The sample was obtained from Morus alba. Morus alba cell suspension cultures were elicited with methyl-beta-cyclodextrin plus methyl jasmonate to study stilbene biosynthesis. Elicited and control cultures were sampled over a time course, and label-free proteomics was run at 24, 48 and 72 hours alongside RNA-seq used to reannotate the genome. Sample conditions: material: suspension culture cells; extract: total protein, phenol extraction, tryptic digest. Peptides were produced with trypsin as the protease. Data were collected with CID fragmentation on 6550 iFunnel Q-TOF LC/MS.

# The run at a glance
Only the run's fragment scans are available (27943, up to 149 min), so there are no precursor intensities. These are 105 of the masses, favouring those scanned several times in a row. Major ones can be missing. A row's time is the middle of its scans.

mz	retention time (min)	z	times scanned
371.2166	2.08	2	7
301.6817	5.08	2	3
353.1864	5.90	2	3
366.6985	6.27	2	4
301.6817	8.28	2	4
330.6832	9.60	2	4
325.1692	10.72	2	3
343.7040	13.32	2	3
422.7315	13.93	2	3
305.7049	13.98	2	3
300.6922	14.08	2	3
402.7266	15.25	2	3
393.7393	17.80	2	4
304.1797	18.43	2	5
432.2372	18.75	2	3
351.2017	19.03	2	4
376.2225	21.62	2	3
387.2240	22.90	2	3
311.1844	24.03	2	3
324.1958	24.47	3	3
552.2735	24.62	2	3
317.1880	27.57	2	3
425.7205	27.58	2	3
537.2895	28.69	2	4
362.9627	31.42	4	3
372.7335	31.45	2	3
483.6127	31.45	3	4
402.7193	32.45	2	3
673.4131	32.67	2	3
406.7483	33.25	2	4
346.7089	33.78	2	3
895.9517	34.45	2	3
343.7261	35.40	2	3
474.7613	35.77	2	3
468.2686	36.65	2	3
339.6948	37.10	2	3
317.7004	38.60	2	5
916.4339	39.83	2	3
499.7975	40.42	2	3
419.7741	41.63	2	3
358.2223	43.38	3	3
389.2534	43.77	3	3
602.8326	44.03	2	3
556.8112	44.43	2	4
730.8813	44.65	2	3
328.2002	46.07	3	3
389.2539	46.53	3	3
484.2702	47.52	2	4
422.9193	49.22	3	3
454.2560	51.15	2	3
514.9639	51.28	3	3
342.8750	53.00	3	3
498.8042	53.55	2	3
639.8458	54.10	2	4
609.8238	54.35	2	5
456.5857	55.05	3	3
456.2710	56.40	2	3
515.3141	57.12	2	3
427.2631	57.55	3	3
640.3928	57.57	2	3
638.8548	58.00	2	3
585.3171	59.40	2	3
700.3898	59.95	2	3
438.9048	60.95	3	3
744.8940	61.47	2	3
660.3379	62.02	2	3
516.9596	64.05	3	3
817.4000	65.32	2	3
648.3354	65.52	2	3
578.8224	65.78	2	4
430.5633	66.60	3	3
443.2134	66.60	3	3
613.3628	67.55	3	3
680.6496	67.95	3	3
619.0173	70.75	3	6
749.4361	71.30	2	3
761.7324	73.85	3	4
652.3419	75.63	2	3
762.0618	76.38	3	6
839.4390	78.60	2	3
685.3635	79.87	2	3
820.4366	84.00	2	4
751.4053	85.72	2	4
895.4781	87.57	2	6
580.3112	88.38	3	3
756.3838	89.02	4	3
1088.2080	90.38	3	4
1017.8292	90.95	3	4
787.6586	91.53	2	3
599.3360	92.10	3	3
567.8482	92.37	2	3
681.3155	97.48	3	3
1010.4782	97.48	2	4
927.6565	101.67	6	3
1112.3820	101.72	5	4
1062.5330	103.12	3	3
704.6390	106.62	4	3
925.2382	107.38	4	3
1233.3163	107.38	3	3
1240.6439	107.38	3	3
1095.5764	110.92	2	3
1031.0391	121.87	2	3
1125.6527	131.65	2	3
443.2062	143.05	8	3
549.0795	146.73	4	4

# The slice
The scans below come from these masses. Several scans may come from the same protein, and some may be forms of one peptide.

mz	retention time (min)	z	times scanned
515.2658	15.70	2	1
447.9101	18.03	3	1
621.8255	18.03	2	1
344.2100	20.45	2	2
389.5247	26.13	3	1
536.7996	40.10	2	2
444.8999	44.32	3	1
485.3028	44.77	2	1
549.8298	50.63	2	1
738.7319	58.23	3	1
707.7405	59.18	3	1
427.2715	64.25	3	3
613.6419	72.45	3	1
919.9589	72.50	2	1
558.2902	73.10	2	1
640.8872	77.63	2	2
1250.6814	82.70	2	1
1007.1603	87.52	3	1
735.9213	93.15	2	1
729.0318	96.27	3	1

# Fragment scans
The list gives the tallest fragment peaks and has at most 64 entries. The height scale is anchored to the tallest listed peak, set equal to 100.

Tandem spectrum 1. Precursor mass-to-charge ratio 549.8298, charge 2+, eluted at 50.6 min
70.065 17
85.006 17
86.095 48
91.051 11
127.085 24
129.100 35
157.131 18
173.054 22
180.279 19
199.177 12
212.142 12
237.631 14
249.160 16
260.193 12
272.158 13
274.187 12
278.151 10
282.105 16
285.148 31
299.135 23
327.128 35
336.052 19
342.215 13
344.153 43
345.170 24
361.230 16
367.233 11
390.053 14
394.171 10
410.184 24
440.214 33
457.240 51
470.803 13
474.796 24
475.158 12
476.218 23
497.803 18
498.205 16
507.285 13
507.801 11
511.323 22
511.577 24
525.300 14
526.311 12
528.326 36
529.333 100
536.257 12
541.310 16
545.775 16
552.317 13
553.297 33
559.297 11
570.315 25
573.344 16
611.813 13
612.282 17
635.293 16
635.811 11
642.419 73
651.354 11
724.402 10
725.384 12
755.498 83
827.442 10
Peptide: DGK[+43.0058]LIPATLK [85%] or [+43.0058]-DGKLIPATLK [5%]
Fragment matches (first sequence): 70.065 -> immonium P | 86.095 -> immonium L/I | 129.100 -> y1-H2O | 173.054 -> b2 | 260.193 -> y2 | 327.128 -> b3-NH3 | 344.153 -> b3 | 440.214 -> b4-NH3 | 457.240 -> b4 | 511.323 -> y5-H2O | 529.333 -> y5 | 541.310 -> p-NH3^2+ | 552.317 -> b5-H2O | 553.297 -> b5-NH3 | 570.315 -> b5 | 642.419 -> y6 | 755.498 -> y7

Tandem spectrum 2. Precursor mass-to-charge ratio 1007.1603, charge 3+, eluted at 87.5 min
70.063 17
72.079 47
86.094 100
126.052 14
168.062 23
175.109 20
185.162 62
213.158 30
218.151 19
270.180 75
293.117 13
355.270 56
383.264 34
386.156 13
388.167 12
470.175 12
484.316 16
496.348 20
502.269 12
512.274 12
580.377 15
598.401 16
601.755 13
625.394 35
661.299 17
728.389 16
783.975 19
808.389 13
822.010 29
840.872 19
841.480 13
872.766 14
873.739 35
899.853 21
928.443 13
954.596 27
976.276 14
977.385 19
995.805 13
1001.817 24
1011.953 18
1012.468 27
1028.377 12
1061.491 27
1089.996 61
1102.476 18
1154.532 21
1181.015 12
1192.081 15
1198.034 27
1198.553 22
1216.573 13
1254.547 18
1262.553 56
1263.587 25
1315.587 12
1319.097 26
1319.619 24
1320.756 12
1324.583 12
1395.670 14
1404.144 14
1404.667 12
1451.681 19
Peptide: VIGILESEGVDYESVDVLDDEHNFGLR [90%]
Fragment matches: 72.079 -> immonium V | 86.094 -> immonium L/I | 185.162 -> a2 | 213.158 -> b2 | 270.180 -> b3 | 355.270 -> a4 | 383.264 -> b4 | 496.348 -> b5 | 625.394 -> b6 | 808.389 -> y14^2+ | 841.480 -> b8 | 1011.953 -> y17^2+ | 1061.491 -> y18^2+ | 1089.996 -> y19^2+ | 1102.476 -> y9 | 1154.532 -> y20^2+ | 1198.034 -> y21^2+ | 1198.553 -> y10-NH3 | 1262.553 -> y22^2+ | 1319.097 -> y23^2+ | 1404.144 -> y25^2+ | 1404.667 -> b13 | 1451.681 -> y26-H2O^2+

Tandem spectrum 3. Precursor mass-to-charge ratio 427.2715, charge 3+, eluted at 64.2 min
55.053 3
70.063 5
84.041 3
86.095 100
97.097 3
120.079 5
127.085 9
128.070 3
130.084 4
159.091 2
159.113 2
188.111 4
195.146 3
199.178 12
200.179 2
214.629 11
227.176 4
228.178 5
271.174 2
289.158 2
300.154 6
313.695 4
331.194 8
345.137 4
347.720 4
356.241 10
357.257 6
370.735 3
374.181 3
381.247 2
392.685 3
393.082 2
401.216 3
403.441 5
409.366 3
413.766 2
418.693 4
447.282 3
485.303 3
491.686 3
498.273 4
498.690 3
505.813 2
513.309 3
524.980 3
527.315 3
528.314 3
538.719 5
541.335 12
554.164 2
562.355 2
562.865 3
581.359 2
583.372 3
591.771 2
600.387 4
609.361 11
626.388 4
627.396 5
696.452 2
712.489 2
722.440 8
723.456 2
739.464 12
Peptide: ILVEK[+43.0058]ILPPSK [70%] or [+43.0058]-ILVEKILPPSK [10%]
Fragment matches (first sequence): 70.063 -> immonium P | 86.095 -> immonium L/I | 130.084 -> y1-NH3 | 199.178 -> a2 | 200.179 -> a2 M+1 | 214.629 -> y4^2+ | 227.176 -> b2 | 271.174 -> y5^2+ | 313.695 -> b5^2+ | 331.194 -> y3 | 527.315 -> y9^2+ | 541.335 -> y5 | 609.361 -> b5-NH3 | 626.388 -> b5 | 722.440 -> b6-NH3 | 739.464 -> b6

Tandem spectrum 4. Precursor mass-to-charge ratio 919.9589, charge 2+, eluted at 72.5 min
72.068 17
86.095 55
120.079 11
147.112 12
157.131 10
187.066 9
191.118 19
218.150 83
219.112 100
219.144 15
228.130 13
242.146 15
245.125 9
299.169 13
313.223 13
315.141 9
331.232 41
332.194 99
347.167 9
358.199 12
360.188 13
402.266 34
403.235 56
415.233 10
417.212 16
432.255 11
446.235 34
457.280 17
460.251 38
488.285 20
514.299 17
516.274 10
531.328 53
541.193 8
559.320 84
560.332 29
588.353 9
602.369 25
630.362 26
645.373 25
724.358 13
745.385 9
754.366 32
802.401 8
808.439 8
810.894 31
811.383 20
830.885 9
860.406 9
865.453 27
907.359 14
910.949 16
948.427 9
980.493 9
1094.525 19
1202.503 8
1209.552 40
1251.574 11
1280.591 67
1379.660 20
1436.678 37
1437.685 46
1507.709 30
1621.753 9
Peptide: AFIAGVADDNGYGWAIAK [99%]
Fragment matches: 86.095 -> immonium L/I | 120.079 -> immonium F | 147.112 -> y1 | 191.118 -> a2 | 218.150 -> y2 | 219.112 -> b2 | 299.169 -> int(AGVA) | 313.223 -> y3-H2O | 331.232 -> y3 | 332.194 -> b3 | 402.266 -> y4 | 403.235 -> b4 | 460.251 -> b5 | 531.328 -> a6 | 559.320 -> b6 | 588.353 -> y5 | 602.369 -> a7 | 630.362 -> b7 | 645.373 -> y6 | 745.385 -> b8 | 754.366 -> y15^2+ | 802.401 -> y16-NH3^2+ | 808.439 -> y7 | 810.894 -> y16^2+ | 860.406 -> b9 | 865.453 -> y8 | 910.949 -> p-H2O^2+ | 1094.525 -> y10 | 1209.552 -> y11 | 1251.574 -> b13 | 1280.591 -> y12 | 1379.660 -> y13 | 1436.678 -> y14 | 1437.685 -> y14 M+1 | 1507.709 -> y15 | 1621.753 -> b16

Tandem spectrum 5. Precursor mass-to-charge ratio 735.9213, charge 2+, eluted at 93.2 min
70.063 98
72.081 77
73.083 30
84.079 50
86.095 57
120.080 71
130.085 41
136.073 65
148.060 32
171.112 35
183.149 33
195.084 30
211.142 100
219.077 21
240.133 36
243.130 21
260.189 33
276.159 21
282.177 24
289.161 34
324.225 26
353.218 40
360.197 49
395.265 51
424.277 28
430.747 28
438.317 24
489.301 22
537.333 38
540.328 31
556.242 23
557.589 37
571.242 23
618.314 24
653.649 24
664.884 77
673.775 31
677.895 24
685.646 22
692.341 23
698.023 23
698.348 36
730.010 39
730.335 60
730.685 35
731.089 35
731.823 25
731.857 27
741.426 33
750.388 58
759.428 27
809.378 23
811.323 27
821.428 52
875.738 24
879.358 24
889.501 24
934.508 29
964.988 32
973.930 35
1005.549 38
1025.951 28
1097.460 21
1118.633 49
Peptide: AAPLIALANYIANR [90%]
Fragment matches: 70.063 -> immonium P | 86.095 -> immonium L/I | 240.133 -> b3 | 289.161 -> y2 | 324.225 -> int(PLI) | 353.218 -> b4 | 360.197 -> y3 | 395.265 -> int(APLI) | 537.333 -> b6 | 664.884 -> y12^2+ | 750.388 -> y6 | 821.428 -> y7 | 934.508 -> y8 | 1005.549 -> y9 | 1118.633 -> y10

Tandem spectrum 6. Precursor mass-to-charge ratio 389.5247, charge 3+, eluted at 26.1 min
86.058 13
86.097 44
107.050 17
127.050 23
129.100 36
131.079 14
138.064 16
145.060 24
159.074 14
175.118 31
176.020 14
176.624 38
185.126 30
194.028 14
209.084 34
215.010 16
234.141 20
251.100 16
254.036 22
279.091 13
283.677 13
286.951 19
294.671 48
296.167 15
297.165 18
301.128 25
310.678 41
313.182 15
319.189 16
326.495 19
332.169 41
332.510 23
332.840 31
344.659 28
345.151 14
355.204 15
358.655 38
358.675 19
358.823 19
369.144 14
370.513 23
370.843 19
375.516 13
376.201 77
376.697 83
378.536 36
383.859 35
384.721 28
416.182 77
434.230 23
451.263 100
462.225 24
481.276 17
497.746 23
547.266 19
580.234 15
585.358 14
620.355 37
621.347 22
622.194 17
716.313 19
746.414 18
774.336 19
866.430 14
Peptide: GDKDYHLYR [90%]
Fragment matches: 86.097 -> immonium L/I | 145.060 -> a2 | 175.118 -> y1 | 294.671 -> y4^2+ | 358.655 -> b6^2+ | 376.201 -> y5^2+ | 383.859 -> p-NH3^3+ | 416.182 -> b4 | 451.263 -> y3 | 716.313 -> b6 | 866.430 -> y6

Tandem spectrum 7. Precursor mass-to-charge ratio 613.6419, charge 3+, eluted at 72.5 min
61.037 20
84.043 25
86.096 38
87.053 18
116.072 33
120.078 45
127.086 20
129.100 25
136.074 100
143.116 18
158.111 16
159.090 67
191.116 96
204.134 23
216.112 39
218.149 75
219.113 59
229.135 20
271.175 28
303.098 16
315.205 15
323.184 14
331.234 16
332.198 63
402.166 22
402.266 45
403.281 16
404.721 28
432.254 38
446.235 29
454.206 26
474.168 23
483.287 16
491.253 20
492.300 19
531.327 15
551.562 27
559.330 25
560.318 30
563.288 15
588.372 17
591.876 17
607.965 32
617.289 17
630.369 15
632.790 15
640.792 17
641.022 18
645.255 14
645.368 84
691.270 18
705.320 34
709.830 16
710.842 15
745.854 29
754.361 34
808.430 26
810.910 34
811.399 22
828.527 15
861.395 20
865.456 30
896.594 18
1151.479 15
Same neutral mass as scan 4, in a different charge state and at about the same time. Shared peaks include that scan's y2, y3, y4, y6, y7, y8, y15^2+ and y16^2+.
Peptide: AFIAGVADDNGYGWAIAK [99%]
Fragment matches: 86.096 -> immonium L/I | 120.078 -> immonium F | 136.074 -> immonium Y | 159.090 -> immonium W | 191.116 -> a2 | 218.149 -> y2 | 219.113 -> b2 | 323.184 -> y6^2+ | 331.234 -> y3 | 332.198 -> b3 | 402.266 -> y4 | 404.721 -> y7^2+ | 531.327 -> a6 | 559.330 -> b6 | 607.965 -> p-NH3^3+ | 630.369 -> b7 | 640.792 -> y12^2+ | 645.368 -> y6 | 709.830 -> y14-H2O^2+ | 745.854 -> y15-NH3^2+ | 754.361 -> y15^2+ | 808.430 -> y7 | 810.910 -> y16^2+ | 865.456 -> y8

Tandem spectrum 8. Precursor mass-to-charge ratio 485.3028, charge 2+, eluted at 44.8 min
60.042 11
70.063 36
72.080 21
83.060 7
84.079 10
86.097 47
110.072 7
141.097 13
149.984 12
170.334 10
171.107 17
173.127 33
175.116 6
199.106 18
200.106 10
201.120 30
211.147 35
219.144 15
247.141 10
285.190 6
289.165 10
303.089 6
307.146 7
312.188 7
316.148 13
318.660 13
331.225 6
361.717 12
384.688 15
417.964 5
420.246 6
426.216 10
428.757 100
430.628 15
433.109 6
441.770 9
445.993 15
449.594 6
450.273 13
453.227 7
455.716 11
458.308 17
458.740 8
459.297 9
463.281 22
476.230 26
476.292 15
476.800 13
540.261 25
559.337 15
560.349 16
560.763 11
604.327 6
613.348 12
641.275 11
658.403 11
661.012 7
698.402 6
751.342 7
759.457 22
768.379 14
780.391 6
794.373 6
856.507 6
Peptide: LPTVTPLTK [95%]
Fragment matches: 70.063 -> immonium P | 72.080 -> immonium V | 84.079 -> immonium K-NH3 | 86.097 -> immonium L/I | 211.147 -> b2 | 312.188 -> b3 | 420.246 -> y8-NH3^2+ | 428.757 -> y8^2+ | 476.292 -> p-H2O^2+ | 559.337 -> y5 | 658.403 -> y6 | 759.457 -> y7 | 856.507 -> y8

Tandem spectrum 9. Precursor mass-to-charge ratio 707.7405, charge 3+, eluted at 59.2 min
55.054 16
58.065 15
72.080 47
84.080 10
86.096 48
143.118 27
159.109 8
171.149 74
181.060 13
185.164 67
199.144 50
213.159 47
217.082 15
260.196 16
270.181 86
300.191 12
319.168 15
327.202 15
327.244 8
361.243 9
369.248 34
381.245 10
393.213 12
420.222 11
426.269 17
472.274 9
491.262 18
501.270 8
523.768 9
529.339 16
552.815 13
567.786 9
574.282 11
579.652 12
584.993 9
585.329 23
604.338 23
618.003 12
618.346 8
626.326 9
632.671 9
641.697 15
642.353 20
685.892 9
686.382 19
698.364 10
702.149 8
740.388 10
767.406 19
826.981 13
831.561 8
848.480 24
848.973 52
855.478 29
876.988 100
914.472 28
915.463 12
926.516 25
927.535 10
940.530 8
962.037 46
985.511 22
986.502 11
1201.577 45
Peptide: VVAVGPGATDRDGK[+43.0058]LIPATLK [35%]
Fragment matches: 72.080 -> immonium V | 84.080 -> immonium K-NH3 | 86.096 -> immonium L/I | 171.149 -> a2 | 199.144 -> b2 | 217.082 -> int(TD) | 260.196 -> y2 | 270.181 -> b3 | 327.202 -> int(VAVG) | 361.243 -> y3 | 369.248 -> b4 | 426.269 -> b5 | 529.339 -> y5 | 740.388 -> b15^2+ | 848.480 -> y16^2+ | 876.988 -> y17^2+ | 926.516 -> y18^2+ | 962.037 -> y19^2+

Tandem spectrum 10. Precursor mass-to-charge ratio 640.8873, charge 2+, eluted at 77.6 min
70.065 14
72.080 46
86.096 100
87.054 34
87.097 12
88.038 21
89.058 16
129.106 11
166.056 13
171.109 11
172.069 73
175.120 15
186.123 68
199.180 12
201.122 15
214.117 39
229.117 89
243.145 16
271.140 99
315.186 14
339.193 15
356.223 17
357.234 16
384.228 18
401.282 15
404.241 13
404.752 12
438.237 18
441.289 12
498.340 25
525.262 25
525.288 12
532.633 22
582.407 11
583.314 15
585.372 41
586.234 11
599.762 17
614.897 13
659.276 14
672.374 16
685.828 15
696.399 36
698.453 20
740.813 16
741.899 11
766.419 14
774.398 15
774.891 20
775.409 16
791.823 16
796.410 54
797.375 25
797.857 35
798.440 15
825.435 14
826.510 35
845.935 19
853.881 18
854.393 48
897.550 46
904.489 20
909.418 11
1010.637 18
Peptide: GNVLAQLSPILR [99%]
Fragment matches: 70.065 -> immonium P | 72.080 -> immonium V | 86.096 -> immonium L/I | 87.054 -> immonium N | 172.069 -> b2 | 175.120 -> y1 | 186.123 -> int(NV-CO) | 201.122 -> int(LS) | 214.117 -> int(NV) | 243.145 -> a3 | 271.140 -> b3 | 384.228 -> b4 | 401.282 -> y3 | 404.752 -> y7-H2O^2+ | 438.237 -> b5-NH3 | 498.340 -> y4 | 583.314 -> b6 | 585.372 -> y5 | 696.399 -> b7 | 698.453 -> y6 | 766.419 -> b8-NH3 | 826.510 -> y7 | 897.550 -> y8 | 1010.637 -> y9

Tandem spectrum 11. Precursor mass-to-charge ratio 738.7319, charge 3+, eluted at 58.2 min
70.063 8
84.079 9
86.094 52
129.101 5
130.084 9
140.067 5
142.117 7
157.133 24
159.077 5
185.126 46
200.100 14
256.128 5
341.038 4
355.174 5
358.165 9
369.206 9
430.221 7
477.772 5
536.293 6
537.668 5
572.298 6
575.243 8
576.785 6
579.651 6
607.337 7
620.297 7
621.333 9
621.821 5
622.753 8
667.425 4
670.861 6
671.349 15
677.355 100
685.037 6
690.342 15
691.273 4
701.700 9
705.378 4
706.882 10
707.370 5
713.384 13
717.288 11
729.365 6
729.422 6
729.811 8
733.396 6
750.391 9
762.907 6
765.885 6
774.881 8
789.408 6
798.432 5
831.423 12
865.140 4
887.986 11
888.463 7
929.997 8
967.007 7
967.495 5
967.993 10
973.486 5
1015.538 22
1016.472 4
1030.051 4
Peptide: IAPGTLLGTTHTYVVASGAQEK [90%]
Fragment matches: 70.063 -> immonium P | 84.079 -> immonium K-NH3 | 86.094 -> immonium L/I | 129.101 -> y1-H2O | 130.084 -> y1-NH3 | 157.133 -> a2 | 185.126 -> b2 | 256.128 -> int(PGT) | 576.785 -> y11^2+ | 677.355 -> y20^3+ | 690.342 -> y7 | 713.384 -> b14^2+ | 762.907 -> b15^2+ | 765.885 -> y15-H2O^2+ | 774.881 -> y15^2+ | 789.408 -> y8 | 798.432 -> b16^2+ | 831.423 -> y16^2+ | 887.986 -> y17^2+ | 888.463 -> y9 | 929.997 -> y18-NH3^2+ | 967.007 -> y19^2+ | 1015.538 -> y20^2+

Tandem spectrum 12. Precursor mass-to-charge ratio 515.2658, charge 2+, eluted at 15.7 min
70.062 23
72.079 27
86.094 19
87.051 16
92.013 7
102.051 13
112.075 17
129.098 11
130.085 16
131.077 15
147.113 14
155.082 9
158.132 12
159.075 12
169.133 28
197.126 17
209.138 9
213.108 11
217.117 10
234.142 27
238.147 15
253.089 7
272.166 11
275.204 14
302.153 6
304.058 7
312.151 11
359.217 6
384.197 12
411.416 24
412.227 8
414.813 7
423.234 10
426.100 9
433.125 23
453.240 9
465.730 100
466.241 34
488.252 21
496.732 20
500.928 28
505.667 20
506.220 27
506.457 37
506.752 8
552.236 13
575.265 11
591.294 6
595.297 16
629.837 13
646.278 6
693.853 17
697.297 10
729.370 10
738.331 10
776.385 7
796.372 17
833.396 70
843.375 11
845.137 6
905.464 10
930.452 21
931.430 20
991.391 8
Peptide: VPGGQLEDSK [99%]
Fragment matches: 72.079 -> immonium V | 86.094 -> immonium L/I | 130.085 -> y1-NH3 | 147.113 -> y1 | 169.133 -> a2 | 197.126 -> b2 | 217.117 -> y2-NH3 | 234.142 -> y2 | 465.730 -> y9^2+ | 506.752 -> p-NH3^2+ | 591.294 -> y5 | 776.385 -> y7 | 796.372 -> b8 | 833.396 -> y8 | 930.452 -> y9

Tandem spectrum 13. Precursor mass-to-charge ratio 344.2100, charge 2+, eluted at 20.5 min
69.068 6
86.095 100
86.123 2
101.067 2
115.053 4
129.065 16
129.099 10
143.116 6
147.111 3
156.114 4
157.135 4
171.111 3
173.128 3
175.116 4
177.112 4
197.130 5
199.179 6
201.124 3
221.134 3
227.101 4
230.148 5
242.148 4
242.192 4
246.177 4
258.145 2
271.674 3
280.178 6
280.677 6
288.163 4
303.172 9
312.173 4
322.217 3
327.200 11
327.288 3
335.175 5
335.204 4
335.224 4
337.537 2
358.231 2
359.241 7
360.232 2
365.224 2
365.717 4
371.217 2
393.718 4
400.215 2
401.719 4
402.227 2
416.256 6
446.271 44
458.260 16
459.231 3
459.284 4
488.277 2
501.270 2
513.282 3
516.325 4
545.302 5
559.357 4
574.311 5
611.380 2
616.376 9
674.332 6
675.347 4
Peptide: AGISAIR [80%]
Fragment matches: 86.095 -> immonium L/I | 129.065 -> b2 | 143.116 -> int(GI-CO) | 171.111 -> int(GI) | 173.128 -> int(IS-CO) | 175.116 -> y1 | 201.124 -> int(IS) | 242.148 -> b3 | 258.145 -> int(GIS) | 271.674 -> y5-NH3^2+ | 280.178 -> y5^2+ | 335.204 -> p-H2O^2+ | 359.241 -> y3 | 400.215 -> b5 | 446.271 -> y4 | 559.357 -> y5 | 616.376 -> y6

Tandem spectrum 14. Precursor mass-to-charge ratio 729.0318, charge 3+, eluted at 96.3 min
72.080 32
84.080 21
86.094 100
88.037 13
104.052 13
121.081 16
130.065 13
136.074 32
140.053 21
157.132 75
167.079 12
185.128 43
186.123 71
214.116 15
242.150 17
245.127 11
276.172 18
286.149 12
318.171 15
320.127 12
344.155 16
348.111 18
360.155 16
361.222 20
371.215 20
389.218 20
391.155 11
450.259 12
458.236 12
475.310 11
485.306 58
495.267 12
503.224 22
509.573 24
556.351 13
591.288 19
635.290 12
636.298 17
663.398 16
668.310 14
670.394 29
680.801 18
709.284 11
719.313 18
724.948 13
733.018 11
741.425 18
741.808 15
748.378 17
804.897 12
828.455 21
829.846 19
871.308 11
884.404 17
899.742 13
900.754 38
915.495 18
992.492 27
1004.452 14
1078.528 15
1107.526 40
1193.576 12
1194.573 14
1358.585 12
Peptide: AIGFIDMMIDYSSANAPLQK [99%]
Fragment matches: 84.080 -> immonium K-NH3 | 86.094 -> immonium L/I | 104.052 -> immonium M | 136.074 -> immonium Y | 157.132 -> a2 | 185.128 -> b2 | 242.150 -> b3 | 344.155 -> int(SANA) | 361.222 -> a4 | 371.215 -> y7^2+ | 389.218 -> b4 | 485.306 -> y4 | 556.351 -> y5 | 670.394 -> y6 | 741.425 -> y7 | 748.378 -> b7 | 828.455 -> y8 | 915.495 -> y9 | 992.492 -> b9 | 1107.526 -> b10 | 1193.576 -> y11 | 1194.573 -> y11 M+1

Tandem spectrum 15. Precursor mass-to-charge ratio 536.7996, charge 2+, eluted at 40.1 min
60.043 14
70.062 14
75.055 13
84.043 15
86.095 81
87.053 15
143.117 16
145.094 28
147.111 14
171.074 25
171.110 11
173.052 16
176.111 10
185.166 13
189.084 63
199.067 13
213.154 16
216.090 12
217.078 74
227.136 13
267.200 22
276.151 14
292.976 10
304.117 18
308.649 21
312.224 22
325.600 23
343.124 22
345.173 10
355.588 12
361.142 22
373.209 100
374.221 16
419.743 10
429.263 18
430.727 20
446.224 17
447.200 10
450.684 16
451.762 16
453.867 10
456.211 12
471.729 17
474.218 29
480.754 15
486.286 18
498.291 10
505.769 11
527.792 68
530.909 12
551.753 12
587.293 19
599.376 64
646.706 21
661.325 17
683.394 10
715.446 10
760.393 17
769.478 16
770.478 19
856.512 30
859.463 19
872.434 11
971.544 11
Peptide: TN[+0.9840]SGIILPEK [99%]
Fragment matches: 60.043 -> immonium S | 70.062 -> immonium P | 84.043 -> immonium E-H2O | 86.095 -> immonium L/I | 147.111 -> y1 | 189.084 -> a2 | 217.078 -> b2 | 276.151 -> y2 | 304.117 -> b3 | 343.124 -> b4-H2O | 361.142 -> b4 | 373.209 -> y3 | 446.224 -> a5 | 456.211 -> b5-H2O | 474.218 -> b5 | 486.286 -> y4 | 527.792 -> p-H2O^2+ | 587.293 -> b6 | 599.376 -> y5 | 769.478 -> y7 | 856.512 -> y8 | 971.544 -> y9

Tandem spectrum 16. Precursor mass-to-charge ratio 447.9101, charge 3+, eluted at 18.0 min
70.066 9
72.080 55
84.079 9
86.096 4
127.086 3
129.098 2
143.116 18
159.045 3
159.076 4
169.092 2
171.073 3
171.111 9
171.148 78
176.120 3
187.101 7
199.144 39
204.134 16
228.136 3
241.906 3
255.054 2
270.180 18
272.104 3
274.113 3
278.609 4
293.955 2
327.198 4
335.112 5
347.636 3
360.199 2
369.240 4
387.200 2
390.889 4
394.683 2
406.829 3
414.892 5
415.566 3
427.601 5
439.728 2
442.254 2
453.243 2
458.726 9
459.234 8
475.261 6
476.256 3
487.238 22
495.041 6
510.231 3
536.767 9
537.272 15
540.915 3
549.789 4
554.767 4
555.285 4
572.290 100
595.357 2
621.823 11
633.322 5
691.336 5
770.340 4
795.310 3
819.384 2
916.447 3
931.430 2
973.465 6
Peptide: VVAVGPGATDRDGK [99%]
Fragment matches: 70.066 -> immonium P | 72.080 -> immonium V | 84.079 -> immonium K-NH3 | 143.116 -> int(VA-CO) | 171.111 -> int(VA) | 171.148 -> a2 | 199.144 -> b2 | 204.134 -> y2 | 270.180 -> b3 | 458.726 -> y9^2+ | 475.261 -> y4 | 487.238 -> y10^2+ | 536.767 -> y11^2+ | 572.290 -> y12^2+ | 621.823 -> y13^2+ | 691.336 -> y6 | 819.384 -> y8 | 916.447 -> y9 | 973.465 -> y10

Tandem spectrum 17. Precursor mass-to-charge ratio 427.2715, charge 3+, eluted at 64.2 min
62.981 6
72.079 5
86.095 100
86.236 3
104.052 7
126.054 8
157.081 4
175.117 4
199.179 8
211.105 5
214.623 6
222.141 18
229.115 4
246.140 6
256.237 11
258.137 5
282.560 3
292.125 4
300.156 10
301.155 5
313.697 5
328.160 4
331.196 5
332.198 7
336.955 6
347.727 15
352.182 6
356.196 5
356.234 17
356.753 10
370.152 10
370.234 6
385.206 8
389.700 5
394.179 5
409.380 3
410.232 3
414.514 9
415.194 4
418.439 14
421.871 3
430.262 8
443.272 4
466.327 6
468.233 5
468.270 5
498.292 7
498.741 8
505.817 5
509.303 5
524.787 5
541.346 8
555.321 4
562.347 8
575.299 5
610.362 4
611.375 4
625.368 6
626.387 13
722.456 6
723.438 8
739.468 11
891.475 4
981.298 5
Peptide: unassigned

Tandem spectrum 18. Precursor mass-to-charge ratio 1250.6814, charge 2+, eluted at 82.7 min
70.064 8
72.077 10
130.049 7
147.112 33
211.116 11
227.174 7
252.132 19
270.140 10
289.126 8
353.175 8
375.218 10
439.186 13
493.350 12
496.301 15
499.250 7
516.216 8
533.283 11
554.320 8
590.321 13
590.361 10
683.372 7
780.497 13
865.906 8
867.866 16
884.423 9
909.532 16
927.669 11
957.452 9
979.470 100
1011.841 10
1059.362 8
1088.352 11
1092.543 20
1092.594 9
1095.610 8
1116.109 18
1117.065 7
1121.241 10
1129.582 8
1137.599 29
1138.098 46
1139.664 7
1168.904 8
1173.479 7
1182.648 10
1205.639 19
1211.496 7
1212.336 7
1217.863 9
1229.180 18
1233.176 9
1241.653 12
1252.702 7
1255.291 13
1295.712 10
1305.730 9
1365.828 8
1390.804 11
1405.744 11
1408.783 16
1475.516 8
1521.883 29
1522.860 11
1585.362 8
Peptide: LIPATLK[+43.0058]EGETVLLPEYGGTEVK [25%]
Fragment matches: 70.064 -> immonium P | 147.112 -> y1 | 227.174 -> b2 | 375.218 -> y3 | 533.283 -> y5 | 590.321 -> y6 | 683.372 -> int(PATLK[+43.0058]E) | 780.497 -> b7 | 909.532 -> b8 | 979.470 -> y9 | 1092.543 -> y10 | 1095.610 -> b10 | 1137.599 -> y21^2+ | 1138.098 -> y21^2+ M+1 | 1205.639 -> y11 | 1241.653 -> p-H2O^2+ | 1295.712 -> b12 | 1390.804 -> b13-H2O | 1405.744 -> y13 | 1408.783 -> b13 | 1521.883 -> b14

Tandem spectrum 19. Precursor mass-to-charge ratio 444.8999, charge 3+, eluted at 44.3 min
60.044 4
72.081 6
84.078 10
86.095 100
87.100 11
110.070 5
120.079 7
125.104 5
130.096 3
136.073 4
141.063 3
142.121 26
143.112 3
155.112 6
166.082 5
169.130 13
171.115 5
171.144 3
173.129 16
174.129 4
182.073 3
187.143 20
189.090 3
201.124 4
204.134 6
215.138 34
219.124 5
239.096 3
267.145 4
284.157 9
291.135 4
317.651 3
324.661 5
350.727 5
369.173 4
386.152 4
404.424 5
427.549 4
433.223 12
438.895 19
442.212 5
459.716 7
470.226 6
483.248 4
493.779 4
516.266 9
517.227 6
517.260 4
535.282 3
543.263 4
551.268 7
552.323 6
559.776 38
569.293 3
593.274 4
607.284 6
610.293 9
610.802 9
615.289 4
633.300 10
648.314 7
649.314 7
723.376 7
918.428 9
Peptide: LTSLGDLYHEGK [98%]
Fragment matches: 60.044 -> immonium S | 86.095 -> immonium L/I | 87.100 -> immonium L/I M+1 | 110.070 -> immonium H | 136.073 -> immonium Y | 173.129 -> int(SL-CO) | 187.143 -> a2 | 201.124 -> int(SL) | 204.134 -> y2 | 215.138 -> b2 | 284.157 -> b3-H2O | 438.895 -> p-H2O^3+ | 459.716 -> y8^2+ | 516.266 -> y9^2+ | 551.268 -> y10-NH3^2+ | 559.776 -> y10^2+ | 569.293 -> b6-H2O | 610.293 -> y11^2+ | 615.289 -> y5-H2O | 633.300 -> y5 | 918.428 -> y8

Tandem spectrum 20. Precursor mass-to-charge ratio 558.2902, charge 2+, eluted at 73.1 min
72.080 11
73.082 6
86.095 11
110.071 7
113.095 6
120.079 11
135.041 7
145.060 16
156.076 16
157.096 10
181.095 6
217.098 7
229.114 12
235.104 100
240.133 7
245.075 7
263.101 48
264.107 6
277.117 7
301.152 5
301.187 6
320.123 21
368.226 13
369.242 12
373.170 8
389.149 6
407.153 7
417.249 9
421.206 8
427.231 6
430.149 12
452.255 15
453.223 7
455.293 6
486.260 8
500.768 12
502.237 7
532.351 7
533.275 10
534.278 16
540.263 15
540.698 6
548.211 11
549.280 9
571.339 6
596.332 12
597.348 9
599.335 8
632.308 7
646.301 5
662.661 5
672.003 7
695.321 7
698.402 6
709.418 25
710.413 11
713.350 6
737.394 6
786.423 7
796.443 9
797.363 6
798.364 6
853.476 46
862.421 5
Peptide: DFGSIDILVH [99%]
Fragment matches: 72.080 -> immonium V | 86.095 -> immonium L/I | 110.071 -> immonium H | 120.079 -> immonium F | 145.060 -> int(GS) | 156.076 -> y1 | 229.114 -> int(ID) | 235.104 -> a2 | 263.101 -> b2 | 320.123 -> b3 | 368.226 -> y3 | 373.170 -> int(GSID) | 389.149 -> b4-H2O | 407.153 -> b4 | 427.231 -> y8^2+ | 500.768 -> y9^2+ | 502.237 -> b5-H2O | 549.280 -> p-H2O^2+ | 596.332 -> y5 | 709.418 -> y6 | 796.443 -> y7 | 853.476 -> y8

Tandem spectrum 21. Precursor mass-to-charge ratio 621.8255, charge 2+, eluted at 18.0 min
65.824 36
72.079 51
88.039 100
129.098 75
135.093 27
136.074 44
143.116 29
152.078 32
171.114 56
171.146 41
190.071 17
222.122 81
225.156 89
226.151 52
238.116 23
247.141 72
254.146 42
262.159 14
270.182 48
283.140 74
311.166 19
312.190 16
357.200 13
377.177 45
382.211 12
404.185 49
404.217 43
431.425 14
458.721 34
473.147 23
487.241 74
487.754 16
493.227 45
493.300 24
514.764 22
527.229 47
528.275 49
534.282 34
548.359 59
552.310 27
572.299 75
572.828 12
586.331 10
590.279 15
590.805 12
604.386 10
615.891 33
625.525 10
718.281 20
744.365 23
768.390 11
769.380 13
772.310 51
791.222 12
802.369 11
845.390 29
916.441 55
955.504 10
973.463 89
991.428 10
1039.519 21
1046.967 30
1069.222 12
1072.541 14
Against scan 16, this peptide measures about 99.07 Da lighter. Shared peaks include that scan's y9, y9^2+, y10, y10^2+ and y12^2+.
Peptide: VAVGPGATDRDGK [99%]
Fragment matches: 72.079 -> immonium V | 88.039 -> immonium D | 143.116 -> a2 | 171.114 -> b2 | 270.182 -> b3 | 283.140 -> int(GPGA) | 458.721 -> y9^2+ | 487.241 -> y10^2+ | 552.310 -> b7 | 572.299 -> y12^2+ | 590.279 -> y5 | 744.365 -> y7-H2O | 768.390 -> b9 | 802.369 -> y8-NH3 | 916.441 -> y9 | 973.463 -> y10 | 1039.519 -> b11 | 1072.541 -> y11

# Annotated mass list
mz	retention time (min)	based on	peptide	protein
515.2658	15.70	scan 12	VPGGQLEDSK	T-complex protein 1 subunit gamma (W9RFH2)
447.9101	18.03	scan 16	VVAVGPGATDRDGK	Protein groES (W9R2W1)
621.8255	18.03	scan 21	VAVGPGATDRDGK	Protein groES (W9R2W1)
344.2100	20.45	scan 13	AGISAIR (uncertain)	T-complex protein 1 subunit gamma (W9RFH2), if the peptide is right
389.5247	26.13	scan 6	GDKDYHLYR	Protein groES (W9R2W1)
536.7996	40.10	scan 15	TN[+0.9840]SGIILPEK	Protein groES (W9R2W1)
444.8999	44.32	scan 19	LTSLGDLYHEGK	Splicing factor 3B subunit 2 (W9RNM3)
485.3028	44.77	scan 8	LPTVTPLTK	26S proteasome regulatory subunit 4-B-like protein (W9SS15)
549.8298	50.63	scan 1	DGK[+43.0058]LIPATLK (site uncertain)	Protein groES (W9R2W1)
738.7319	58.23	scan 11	IAPGTLLGTTHTYVVASGAQEK	Splicing factor 3B subunit 2 (W9RNM3)
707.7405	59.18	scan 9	VVAVGPGATDRDGK[+43.0058]LIPATLK (only a guess)	Protein groES (W9R2W1), if the peptide is right
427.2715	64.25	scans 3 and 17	ILVEK[+43.0058]ILPPSK (site uncertain)	Protein groES (W9R2W1)
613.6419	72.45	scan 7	AFIAGVADDNGYGWAIAK	Enoyl-[acyl-carrier-protein] reductase [NADH], chloroplastic (W9QYC5)
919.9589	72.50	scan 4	AFIAGVADDNGYGWAIAK	Enoyl-[acyl-carrier-protein] reductase [NADH], chloroplastic (W9QYC5)
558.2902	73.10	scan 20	DFGSIDILVH	Enoyl-[acyl-carrier-protein] reductase [NADH], chloroplastic (W9QYC5)
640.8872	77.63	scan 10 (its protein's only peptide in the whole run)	GNVLAQLSPILR	Purple acid phosphatase (W9SG88) (rests on one peptide)
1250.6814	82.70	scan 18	LIPATLK[+43.0058]EGETVLLPEYGGTEVK (only a guess)	Protein groES (W9R2W1), if the peptide is right
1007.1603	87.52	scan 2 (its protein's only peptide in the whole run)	VIGILESEGVDYESVDVLDDEHNFGLR	Monothiol glutaredoxin-S16 (W9SCK7) (rests on one peptide)
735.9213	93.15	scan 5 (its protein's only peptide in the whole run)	AAPLIALANYIANR	Geranyl diphosphate synthase (A0A0M4KPB5) (rests on one peptide)
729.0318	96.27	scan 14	AIGFIDMMIDYSSANAPLQK	a variant or close relative of Enoyl-[acyl-carrier-protein] reductase [NADH], chloroplastic (W9QYC5)

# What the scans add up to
- Scans 1, 3, 6, 15, 16 and 21: 6 peptides of Protein groES (L484_013551, W9R2W1, Morus notabilis). These scans cover residues 12-32, 41-61 and 79-87 of its 97 residues. Scans 9 and 18 may belong here too.
- Scans 4, 7, 14 and 20: 3 peptides of Enoyl-[acyl-carrier-protein] reductase [NADH], chloroplastic (L484_018412, W9QYC5, Morus notabilis) or of its close relatives.
- Scans 11 and 19: 2 peptides of Splicing factor 3B subunit 2 (L484_012118, W9RNM3, Morus notabilis). These scans cover residues 287-298 and 479-500 of its 582 residues.